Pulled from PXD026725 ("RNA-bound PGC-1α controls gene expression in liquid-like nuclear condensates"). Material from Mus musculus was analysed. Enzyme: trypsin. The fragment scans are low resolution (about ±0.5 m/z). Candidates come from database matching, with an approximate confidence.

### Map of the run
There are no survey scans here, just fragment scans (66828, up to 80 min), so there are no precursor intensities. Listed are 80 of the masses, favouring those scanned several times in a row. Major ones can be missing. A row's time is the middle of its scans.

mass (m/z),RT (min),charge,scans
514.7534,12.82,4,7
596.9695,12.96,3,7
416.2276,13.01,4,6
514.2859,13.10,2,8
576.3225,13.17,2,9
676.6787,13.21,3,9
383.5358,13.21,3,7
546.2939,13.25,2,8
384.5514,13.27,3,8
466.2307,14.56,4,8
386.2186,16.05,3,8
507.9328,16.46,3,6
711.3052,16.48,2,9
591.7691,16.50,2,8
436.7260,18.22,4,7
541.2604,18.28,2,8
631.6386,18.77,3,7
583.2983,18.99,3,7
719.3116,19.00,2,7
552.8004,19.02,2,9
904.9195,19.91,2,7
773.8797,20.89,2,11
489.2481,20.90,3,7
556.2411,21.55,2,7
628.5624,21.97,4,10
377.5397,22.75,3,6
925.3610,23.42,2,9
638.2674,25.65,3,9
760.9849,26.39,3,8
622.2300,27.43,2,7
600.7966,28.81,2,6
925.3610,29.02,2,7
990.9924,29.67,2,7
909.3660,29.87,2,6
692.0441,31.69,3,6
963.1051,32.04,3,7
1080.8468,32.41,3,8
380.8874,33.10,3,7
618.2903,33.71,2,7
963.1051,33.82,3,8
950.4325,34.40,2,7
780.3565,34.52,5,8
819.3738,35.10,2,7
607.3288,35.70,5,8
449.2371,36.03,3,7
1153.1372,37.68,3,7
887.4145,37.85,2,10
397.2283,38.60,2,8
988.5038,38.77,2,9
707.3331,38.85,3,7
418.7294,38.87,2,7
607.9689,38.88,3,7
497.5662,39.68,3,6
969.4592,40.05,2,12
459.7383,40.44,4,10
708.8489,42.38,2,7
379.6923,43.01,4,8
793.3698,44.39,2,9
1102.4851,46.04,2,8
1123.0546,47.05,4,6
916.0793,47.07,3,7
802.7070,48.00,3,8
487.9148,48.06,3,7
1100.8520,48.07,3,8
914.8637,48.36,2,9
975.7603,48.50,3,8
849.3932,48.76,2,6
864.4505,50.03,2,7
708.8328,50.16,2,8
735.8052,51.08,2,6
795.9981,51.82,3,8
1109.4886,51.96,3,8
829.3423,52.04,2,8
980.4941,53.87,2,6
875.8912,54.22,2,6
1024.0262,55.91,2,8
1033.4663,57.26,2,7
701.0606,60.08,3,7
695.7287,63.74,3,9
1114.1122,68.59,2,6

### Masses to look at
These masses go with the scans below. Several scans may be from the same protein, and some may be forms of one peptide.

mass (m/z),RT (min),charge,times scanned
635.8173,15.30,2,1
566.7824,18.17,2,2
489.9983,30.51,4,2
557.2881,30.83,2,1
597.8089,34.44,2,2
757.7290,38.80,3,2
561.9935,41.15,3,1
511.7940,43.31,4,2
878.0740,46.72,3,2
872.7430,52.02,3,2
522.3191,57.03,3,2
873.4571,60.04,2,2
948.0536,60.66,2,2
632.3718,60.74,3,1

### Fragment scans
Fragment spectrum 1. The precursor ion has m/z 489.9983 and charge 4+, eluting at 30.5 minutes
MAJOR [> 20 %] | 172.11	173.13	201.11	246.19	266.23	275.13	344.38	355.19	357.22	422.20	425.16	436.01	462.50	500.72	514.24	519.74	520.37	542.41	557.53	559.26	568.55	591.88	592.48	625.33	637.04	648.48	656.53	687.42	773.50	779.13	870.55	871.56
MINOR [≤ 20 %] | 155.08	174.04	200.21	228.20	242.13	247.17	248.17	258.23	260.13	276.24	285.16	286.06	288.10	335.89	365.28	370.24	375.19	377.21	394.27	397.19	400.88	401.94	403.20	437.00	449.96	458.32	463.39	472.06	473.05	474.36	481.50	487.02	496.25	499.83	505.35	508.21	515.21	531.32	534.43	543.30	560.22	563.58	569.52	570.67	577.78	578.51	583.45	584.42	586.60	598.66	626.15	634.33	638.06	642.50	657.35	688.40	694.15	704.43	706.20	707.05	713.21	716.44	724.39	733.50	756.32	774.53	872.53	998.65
Explained peaks: none
Best match: unidentified

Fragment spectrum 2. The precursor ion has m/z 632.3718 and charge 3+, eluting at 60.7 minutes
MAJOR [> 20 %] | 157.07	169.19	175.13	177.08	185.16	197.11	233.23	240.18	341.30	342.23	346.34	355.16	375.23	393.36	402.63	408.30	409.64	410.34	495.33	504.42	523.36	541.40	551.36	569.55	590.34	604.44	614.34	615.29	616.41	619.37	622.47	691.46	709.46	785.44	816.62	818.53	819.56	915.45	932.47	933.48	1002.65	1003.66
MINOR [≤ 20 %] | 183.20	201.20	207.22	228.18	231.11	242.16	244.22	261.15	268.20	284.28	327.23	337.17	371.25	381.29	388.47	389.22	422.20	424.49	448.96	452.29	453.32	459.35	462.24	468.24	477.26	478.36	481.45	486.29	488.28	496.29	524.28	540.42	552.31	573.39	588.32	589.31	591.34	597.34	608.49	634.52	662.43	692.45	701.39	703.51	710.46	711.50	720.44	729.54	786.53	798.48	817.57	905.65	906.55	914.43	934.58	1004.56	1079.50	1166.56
Explained peaks: y2 244.22, y3 341.30, y5 551.36, y6 622.47, y8 818.53, y9 905.65, y10 1002.65, b2 169.19, b4 337.17, b5 408.30, b6 495.33, b7 608.49, b8 709.46, y6-18 604.44, y7-18 703.51, b8-18 691.46, b8-18 isotope 692.45, b8 isotope 710.46, y8 isotope 819.56, y9 isotope 906.55, y10 isotope 1003.66
Best match: PAPAASLTLAPSPVAPLPPK
ID confidence: confident, 99%
Next best: none
Protein: Nascent polypeptide-associated complex subunit alpha, muscle-specific form (Naca, P70670)

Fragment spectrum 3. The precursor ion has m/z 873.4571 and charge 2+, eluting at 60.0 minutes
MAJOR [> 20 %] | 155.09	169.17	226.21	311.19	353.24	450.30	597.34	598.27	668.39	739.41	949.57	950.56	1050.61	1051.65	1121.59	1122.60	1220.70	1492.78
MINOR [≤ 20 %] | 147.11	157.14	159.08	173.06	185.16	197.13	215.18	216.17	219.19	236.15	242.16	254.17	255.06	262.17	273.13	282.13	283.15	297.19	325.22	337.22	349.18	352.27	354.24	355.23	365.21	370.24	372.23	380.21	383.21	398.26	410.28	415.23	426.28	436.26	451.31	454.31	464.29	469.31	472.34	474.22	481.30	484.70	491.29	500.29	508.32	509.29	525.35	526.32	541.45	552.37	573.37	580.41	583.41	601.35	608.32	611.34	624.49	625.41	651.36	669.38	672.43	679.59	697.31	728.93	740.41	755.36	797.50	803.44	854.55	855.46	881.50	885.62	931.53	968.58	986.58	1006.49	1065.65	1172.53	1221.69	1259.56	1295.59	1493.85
Explained peaks: y1 147.11, y2 262.17, y3 349.18, y4 450.30, y5 597.34, y6 668.39, y7 739.41, y9 949.57, y10 1050.61, y11 1121.59, y12 1220.70, y15 1492.78, b2 155.09, b3 254.17, b4 311.19, b5 398.26, b6 526.32, b7 625.41, b9 797.50, y6-17 651.36, y9-18 931.53, b3-18 236.15, b5-18 380.21, b6-18 508.32, b6-17 509.29, b7-17 608.32, a3 226.21, a5 370.24, y4 isotope 451.31, y5 isotope 598.27, y6 isotope 669.38, y7 isotope 740.41, y9 isotope 950.56, y10 isotope 1051.65, y11 isotope 1122.60, y12 isotope 1221.69, y15 isotope 1493.85
Best match: GPVGSQVATPLAAFTSDK
ID confidence: confident, 99%
Next best: none
Protein: Nascent polypeptide-associated complex subunit alpha, muscle-specific form (Naca, P70670)

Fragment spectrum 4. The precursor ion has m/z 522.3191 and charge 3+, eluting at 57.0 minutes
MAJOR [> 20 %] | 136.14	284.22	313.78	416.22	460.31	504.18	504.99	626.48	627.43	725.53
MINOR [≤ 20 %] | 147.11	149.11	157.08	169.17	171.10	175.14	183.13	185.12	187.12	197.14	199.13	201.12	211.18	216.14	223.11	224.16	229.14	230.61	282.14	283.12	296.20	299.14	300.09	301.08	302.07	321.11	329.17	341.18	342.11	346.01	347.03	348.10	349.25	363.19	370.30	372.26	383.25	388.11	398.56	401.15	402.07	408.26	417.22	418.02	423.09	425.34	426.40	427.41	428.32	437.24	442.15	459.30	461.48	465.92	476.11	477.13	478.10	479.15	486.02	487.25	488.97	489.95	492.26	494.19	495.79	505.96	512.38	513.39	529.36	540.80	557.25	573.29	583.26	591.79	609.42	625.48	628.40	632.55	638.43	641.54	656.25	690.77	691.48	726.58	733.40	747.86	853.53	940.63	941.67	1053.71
Explained peaks: y1 175.14, y3 416.22, y4 529.36, y5 626.48, y5^2 313.78, y6 725.53, y7 853.53, y7^2 427.41, y8 940.63, y9 1053.71, y11^2 641.54, b2 185.12, b3 284.22, b4 383.25, b6 625.48, y5-17 609.42, a2 157.08, b5 or y4-17 512.38, y5 isotope 627.43, y6 isotope 726.58, y8 isotope 941.67
Best match: SPVVELSKVPLIQR
ID confidence: confident, 99%
Next best: none
Protein: Beta-adrenergic receptor kinase 1 (Grk2, Q99MK8)

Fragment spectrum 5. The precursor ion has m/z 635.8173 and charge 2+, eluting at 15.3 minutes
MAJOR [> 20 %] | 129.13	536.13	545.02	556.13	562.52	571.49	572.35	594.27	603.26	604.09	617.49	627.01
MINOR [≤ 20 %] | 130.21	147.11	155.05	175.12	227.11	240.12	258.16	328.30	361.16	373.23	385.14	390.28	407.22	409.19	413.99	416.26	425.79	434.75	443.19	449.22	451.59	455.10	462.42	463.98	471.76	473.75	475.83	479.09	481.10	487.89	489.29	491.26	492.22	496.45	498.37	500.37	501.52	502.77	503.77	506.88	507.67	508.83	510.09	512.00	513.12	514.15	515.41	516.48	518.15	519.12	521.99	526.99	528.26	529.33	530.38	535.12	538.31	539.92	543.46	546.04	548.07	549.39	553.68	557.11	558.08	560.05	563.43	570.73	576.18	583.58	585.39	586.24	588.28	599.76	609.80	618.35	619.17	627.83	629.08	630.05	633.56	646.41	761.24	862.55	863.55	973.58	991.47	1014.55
Explained peaks: y1 147.11, y3 390.28, y4 518.15, y5 646.41, y7 862.55, y8 991.47, y8^2 496.45, y9^2 545.02, b4 409.19, y1-18 129.13, y2-18 258.16, y3-17 373.23, y4-18 500.37, y8-18 973.58, y10-18^2 571.49, b5-18 492.22, a2 155.05, parent-18^2 627.01
Best match: [-17.0265]-QAPETDKKNEK
ID confidence: confident, 99%
Next best: none
Protein: Protein LYRIC (Mtdh, Q80WJ7)

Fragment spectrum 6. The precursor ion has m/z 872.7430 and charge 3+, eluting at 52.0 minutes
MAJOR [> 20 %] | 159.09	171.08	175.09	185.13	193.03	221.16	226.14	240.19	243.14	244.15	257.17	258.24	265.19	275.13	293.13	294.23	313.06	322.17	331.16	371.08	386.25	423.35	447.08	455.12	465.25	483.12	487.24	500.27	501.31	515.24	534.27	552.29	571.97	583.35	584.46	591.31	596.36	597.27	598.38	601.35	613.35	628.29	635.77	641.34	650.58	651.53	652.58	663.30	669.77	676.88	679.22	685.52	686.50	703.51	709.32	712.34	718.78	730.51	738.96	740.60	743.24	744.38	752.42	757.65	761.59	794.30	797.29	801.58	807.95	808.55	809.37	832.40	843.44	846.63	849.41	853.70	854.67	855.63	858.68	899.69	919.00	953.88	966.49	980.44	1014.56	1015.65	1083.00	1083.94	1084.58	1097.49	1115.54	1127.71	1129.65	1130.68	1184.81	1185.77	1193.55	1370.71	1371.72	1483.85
Explained peaks: y2 275.13, y4 500.27, y5 601.35, y6 730.51, y7 858.68, y9 1014.56, y10 1127.71, y11 1184.81, y13 1370.71, y14 1483.85, y15^2 807.95, y17^2 953.88, y20^2 1083.94, b2 159.09, b3 322.17, b12^2 652.58, y2-18 257.17, y3-17 386.25, y5-18 583.35, y6-18 712.34, y4 isotope 501.31, y9 isotope 1015.65, y11 isotope 1185.77, y13 isotope 1371.72
Best match: TGYESGDYEMLGEGLGVKETPQQK
ID confidence: confident, 99%
Next best: none
Protein: Dynactin subunit 2 (Dctn2, Q99KJ8)

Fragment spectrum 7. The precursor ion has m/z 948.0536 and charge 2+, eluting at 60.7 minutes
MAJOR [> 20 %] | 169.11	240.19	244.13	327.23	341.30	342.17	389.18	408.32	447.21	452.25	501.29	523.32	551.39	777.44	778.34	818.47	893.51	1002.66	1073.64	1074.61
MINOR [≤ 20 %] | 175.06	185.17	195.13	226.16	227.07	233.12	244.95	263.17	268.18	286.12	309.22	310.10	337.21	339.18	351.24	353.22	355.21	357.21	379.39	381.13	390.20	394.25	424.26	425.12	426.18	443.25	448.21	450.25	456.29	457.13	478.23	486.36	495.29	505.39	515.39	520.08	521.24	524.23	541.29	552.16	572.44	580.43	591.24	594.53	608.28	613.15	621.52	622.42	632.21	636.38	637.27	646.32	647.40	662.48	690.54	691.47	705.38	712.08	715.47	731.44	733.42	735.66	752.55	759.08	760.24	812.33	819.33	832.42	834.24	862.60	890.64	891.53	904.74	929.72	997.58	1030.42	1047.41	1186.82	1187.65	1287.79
Same neutral mass as scan 2, in a different charge state and at about the same time. Shared peaks include scan 2's b6, b7, y2, y3, y5, y6, y8 and y10.
Explained peaks: y2 244.13, y3 341.30, y5 551.39, y6 622.42, y8 818.47, y10 1002.66, y11 1073.64, y12 1186.82, y13 1287.79, b2 169.11, b4 337.21, b5 408.32, b6 495.29, b7 608.28, b10 893.51, y2-18 226.16, b8-18 691.47, a4 309.22, y11 isotope 1074.61, y12 isotope 1187.65
Best match: PAPAASLTLAPSPVAPLPPK
ID confidence: confident, 99%
Next best: none
Protein: Nascent polypeptide-associated complex subunit alpha, muscle-specific form (Naca, P70670)

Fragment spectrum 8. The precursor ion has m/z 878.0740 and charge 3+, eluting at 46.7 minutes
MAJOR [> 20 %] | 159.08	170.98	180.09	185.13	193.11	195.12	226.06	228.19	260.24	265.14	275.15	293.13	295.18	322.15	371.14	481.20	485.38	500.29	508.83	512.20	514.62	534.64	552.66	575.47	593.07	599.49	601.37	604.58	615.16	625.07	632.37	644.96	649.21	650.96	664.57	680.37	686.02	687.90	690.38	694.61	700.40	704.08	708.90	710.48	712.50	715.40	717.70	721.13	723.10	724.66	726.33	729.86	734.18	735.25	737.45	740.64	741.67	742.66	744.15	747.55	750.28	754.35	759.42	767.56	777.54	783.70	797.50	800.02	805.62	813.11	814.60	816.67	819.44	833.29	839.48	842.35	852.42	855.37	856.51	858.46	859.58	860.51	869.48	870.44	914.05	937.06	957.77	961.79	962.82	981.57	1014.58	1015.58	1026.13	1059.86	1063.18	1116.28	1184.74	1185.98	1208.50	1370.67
Against scan 6, the neutral mass is about 15.99 Da heavier. Recurring here: scan 6's b3, y2, y4, y5, y7, y9, y11 and y13.
Explained peaks: y2 275.15, y4 500.29, y5 601.37, y7 858.46, y9 1014.58, y11 1184.74, y13 1370.67, y13^2 686.02, y14^2 742.66, b2 159.08, b3 322.15, y9 isotope 1015.58
Best match: TGYESGDYEM[+15.9949]LGEGLGVKETPQQK
ID confidence: confident, 99%
Next best: none
Protein: Dynactin subunit 2 (Dctn2, Q99KJ8)

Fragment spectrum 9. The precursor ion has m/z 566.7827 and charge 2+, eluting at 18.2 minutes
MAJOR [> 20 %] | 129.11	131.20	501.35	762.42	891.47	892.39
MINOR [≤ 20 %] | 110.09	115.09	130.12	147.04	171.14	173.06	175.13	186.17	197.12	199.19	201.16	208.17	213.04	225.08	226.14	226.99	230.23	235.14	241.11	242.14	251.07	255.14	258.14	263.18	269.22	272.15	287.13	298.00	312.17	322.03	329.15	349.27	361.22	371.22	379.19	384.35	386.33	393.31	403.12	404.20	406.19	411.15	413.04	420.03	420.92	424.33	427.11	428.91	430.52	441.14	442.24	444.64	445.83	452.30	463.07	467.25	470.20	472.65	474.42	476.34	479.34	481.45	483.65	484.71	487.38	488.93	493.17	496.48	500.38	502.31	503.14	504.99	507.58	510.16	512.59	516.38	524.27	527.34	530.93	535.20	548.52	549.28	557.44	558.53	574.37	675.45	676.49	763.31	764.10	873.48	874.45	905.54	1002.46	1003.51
Explained peaks: y1 175.13, y2 272.15, y5 487.38, y6 574.37, y7 675.45, y8 762.42, y9 891.47, b2 242.14, b3 371.22, y9-18 873.48, y10-17 1002.46, y10-18^2 501.35, b2-17 225.08, y7 isotope 676.49, y8 isotope 763.31, y9 isotope 892.39, y10-17 isotope 1003.51
Best match: LQESTSGTGPR
ID confidence: confident, 99%
Next best: none
Protein: Lymphoid enhancer-binding factor 1 (Lef1, P27782)

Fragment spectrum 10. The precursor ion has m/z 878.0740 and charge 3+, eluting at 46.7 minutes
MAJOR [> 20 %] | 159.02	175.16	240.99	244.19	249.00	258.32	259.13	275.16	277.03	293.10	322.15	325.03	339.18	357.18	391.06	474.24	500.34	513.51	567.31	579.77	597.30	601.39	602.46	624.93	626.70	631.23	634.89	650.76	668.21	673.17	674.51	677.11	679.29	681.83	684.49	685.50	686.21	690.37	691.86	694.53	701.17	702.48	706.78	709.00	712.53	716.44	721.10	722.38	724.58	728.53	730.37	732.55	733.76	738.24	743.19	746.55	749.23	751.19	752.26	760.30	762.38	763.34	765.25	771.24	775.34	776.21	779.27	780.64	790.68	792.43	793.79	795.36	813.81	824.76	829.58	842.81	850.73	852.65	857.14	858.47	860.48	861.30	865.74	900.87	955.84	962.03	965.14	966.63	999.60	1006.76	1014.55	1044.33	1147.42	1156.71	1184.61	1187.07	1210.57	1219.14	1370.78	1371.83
Same precursor as scan 8 and at about the same time. Shared peaks include scan 8's y2, y4, y5, y7, y9, y11, y13 and y13^2.
Explained peaks: y2 275.16, y4 500.34, y5 601.39, y6 730.37, y7 858.47, y9 1014.55, y11 1184.61, y13 1370.78, y13^2 686.21, y17^2 962.03, y21^3 771.24, b2 159.02, b3 322.15, a6 567.31
Best match: TGYESGDYEM[+15.9949]LGEGLGVKETPQQK
ID confidence: fairly confident, 90%
Next best: none
Protein: Dynactin subunit 2 (Dctn2, Q99KJ8)

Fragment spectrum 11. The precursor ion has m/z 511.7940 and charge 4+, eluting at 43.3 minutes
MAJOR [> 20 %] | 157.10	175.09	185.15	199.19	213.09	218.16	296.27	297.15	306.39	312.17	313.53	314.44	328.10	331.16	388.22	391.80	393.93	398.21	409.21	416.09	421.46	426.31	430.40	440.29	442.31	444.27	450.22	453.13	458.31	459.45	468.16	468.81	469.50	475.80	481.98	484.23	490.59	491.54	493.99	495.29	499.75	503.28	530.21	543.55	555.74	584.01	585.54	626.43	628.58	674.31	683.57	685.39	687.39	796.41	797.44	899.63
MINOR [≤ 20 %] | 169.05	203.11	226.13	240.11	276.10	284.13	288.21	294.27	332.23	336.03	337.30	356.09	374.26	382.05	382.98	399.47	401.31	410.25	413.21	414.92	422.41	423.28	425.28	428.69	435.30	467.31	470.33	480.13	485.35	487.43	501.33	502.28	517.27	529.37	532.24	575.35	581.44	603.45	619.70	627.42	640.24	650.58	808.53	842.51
Explained peaks: y2 218.16, y3 331.16, y4 430.40, y5 529.37, y6 626.43, b2 203.11, b12^3 440.29, a2 175.09, y6 isotope 627.42
Best match: TTVKESATEEKLTPVVLAK
ID confidence: confident, 99%
Next best: none
Protein: Dynactin subunit 2 (Dctn2, Q99KJ8)

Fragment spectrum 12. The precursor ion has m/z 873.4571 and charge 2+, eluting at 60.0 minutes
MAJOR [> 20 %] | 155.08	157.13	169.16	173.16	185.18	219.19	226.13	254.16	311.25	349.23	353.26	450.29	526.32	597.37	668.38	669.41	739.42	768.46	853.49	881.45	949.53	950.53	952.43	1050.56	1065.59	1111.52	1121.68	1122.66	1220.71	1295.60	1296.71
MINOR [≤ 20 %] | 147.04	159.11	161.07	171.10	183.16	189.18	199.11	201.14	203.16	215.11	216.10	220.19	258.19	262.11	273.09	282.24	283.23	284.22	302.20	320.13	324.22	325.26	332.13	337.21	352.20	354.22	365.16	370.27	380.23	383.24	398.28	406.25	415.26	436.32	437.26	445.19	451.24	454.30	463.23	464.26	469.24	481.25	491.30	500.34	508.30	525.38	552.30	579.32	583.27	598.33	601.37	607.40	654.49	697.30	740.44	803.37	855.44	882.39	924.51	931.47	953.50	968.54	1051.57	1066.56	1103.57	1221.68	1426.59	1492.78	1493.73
Same precursor as scan 3 and at about the same time. Shared peaks include that scan's y5, y6, y7, y9, y10, y11, y12 and y15.
Explained peaks: y1 147.04, y2 262.11, y3 349.23, y4 450.29, y5 597.37, y6 668.38, y7 739.42, y9 949.53, y10 1050.56, y11 1121.68, y12 1220.71, y15 1492.78, b2 155.08, b3 254.16, b4 311.25, b5 398.28, b6 526.32, y5-18 579.32, b5-18 380.23, b6-18 508.30, b7-18 607.40, a3 226.13, a4 283.23, a5 370.27, y4 isotope 451.24, y5 isotope 598.33, y6 isotope 669.41, y7 isotope 740.44, y9 isotope 950.53, y10 isotope 1051.57, y11 isotope 1122.66, y12 isotope 1221.68, y15 isotope 1493.73
Best match: GPVGSQVATPLAAFTSDK
ID confidence: confident, 99%
Next best: none
Protein: Nascent polypeptide-associated complex subunit alpha, muscle-specific form (Naca, P70670)

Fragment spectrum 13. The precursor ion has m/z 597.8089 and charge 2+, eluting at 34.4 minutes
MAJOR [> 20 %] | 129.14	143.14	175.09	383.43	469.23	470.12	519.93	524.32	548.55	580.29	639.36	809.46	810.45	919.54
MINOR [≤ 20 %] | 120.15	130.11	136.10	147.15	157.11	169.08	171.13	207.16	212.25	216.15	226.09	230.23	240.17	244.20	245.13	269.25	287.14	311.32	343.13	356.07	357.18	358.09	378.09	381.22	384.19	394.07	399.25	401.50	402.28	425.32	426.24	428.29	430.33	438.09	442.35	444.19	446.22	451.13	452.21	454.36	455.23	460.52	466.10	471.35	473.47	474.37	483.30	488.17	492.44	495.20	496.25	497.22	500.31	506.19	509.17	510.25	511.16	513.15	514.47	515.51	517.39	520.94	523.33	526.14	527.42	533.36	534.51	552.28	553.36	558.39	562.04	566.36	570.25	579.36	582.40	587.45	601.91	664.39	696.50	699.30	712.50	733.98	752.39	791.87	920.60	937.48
Explained peaks: y1 175.09, y4 524.32, y5 639.36, y6 752.39, y7 809.46, y8 937.48, y8^2 469.23, y8-18 919.54, b3-18 240.17, b5-18 425.32, a2 129.14, a3 230.23, immonium F 120.15, y7 isotope 810.45
Best match: VGTKGLDFSDR
ID confidence: confident, 99%
Next best: none
Protein: Dynactin subunit 2 (Dctn2, Q99KJ8)

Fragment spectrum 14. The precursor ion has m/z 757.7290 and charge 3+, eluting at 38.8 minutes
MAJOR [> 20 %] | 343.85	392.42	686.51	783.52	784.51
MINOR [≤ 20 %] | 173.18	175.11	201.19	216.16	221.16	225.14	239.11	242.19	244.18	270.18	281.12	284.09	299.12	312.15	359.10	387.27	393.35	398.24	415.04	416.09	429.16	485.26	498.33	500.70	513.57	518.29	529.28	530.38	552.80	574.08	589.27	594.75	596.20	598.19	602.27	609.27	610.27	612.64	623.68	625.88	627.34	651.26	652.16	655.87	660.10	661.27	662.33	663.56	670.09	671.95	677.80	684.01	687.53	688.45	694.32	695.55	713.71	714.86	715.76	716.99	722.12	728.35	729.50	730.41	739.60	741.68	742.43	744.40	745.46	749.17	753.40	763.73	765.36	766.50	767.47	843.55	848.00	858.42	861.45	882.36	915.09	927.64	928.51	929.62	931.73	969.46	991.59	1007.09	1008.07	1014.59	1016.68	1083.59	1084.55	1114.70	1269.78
Explained peaks: y1 175.11, y4^2 216.16, y5 518.29, y6 589.27, y7 686.51, y7^2 343.85, y8 783.52, y8^2 392.42, y10 969.46, y11 1083.59, y12 1269.78, b2 201.19, b5 529.28, b3-18 270.18, b4-18 398.24, b7-17 728.35, a2 173.18, y7 isotope 687.53, y8 isotope 784.51
Best match: LSSQLSEEKWNSVPPASAGKR
ID confidence: confident, 99%
Next best: none
Protein: Protein LYRIC (Mtdh, Q80WJ7)

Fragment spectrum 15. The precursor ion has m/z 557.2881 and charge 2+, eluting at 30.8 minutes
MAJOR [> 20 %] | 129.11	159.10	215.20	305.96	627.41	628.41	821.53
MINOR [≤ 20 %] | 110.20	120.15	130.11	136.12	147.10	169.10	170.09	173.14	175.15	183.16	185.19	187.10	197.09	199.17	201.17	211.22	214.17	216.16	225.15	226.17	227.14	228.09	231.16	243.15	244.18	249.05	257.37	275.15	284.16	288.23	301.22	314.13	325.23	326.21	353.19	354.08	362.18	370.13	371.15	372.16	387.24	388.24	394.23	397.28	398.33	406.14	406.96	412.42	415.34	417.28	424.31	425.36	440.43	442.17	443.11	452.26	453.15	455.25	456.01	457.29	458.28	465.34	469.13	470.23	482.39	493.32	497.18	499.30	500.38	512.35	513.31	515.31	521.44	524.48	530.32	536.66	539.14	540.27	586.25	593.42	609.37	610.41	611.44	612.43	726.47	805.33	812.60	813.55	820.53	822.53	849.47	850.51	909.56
Explained peaks: y1 147.10, y3 275.15, y4 362.18, y6 530.32, y7 627.41, y8 726.47, y9 813.55, b2 301.22, y1-18 129.11, y5-18 415.34, y6-18 512.35, y7-18 609.37, y7-17 610.41, y10-18 909.56, b2-17 284.16, b3-18 370.13, b8-18 821.53, y7 isotope 628.41
Best match: WNSVPPASAGK
ID confidence: confident, 99%
Next best: none
Protein: Protein LYRIC (Mtdh, Q80WJ7)

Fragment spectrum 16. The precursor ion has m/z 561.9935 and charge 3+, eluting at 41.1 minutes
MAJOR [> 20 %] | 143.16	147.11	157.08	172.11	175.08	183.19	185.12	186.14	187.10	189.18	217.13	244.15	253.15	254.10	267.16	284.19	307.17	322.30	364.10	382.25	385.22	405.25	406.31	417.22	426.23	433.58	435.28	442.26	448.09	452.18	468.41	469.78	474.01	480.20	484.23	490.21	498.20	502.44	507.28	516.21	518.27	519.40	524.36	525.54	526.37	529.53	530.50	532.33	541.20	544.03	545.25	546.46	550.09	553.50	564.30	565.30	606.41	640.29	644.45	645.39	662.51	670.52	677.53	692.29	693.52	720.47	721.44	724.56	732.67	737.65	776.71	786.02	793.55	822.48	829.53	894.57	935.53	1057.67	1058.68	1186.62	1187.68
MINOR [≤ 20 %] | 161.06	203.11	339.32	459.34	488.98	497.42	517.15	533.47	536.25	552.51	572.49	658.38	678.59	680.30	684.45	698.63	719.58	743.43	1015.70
Explained peaks: y1 147.11, y6 644.45, y8 829.53, y10 1015.70, y11^2 572.49, y11^3 382.25, y13^2 677.53, b2 203.11, b5 541.20, y4-18 442.26, b2-18 185.12, a2 175.08, y6 isotope 645.39
Best match: TTQPIQSVGKPSSIIK
ID confidence: tentative, 60%
Next best: none
Protein: E3 ubiquitin-protein ligase RBBP6 (Rbbp6, P97868), if the peptide is right

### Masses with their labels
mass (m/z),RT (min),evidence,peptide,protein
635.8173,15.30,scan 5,[-17.0265]-QAPETDKKNEK,Mtdh
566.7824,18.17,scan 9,LQESTSGTGPR,Lef1
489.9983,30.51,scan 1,unassigned,-
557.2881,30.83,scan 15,WNSVPPASAGK,Mtdh
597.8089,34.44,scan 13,VGTKGLDFSDR,Dctn2
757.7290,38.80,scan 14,LSSQLSEEKWNSVPPASAGKR,Mtdh
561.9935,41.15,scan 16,TTQPIQSVGKPSSIIK (uncertain),"Rbbp6, if the peptide is right"
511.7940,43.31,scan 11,TTVKESATEEKLTPVVLAK,Dctn2
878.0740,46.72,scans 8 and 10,TGYESGDYEM[+15.9949]LGEGLGVKETPQQK,Dctn2
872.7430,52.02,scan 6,TGYESGDYEMLGEGLGVKETPQQK,Dctn2
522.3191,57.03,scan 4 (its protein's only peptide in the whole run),SPVVELSKVPLIQR,Grk2 (rests on one peptide)
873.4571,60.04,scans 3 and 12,GPVGSQVATPLAAFTSDK,Naca
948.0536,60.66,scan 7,PAPAASLTLAPSPVAPLPPK,Naca
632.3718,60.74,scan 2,PAPAASLTLAPSPVAPLPPK,Naca

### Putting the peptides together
- Scans 2, 3, 7 and 12: 2 peptides of Nascent polypeptide-associated complex subunit alpha, muscle-specific form (Naca, P70670). These scans cover residues 1872-1889 and 1903-1922 of its 2187 residues.
- Scans 5, 14 and 15: 3 peptides of Protein LYRIC (Mtdh, Q80WJ7). These scans cover residues 150-160 and 292-312 of its 579 residues.
- Scans 6, 8, 10, 11 and 13: 3 peptides of Dynactin subunit 2 (Dctn2, Q99KJ8). These scans cover residues 62-72, 79-102 and 122-140 of its 402 residues.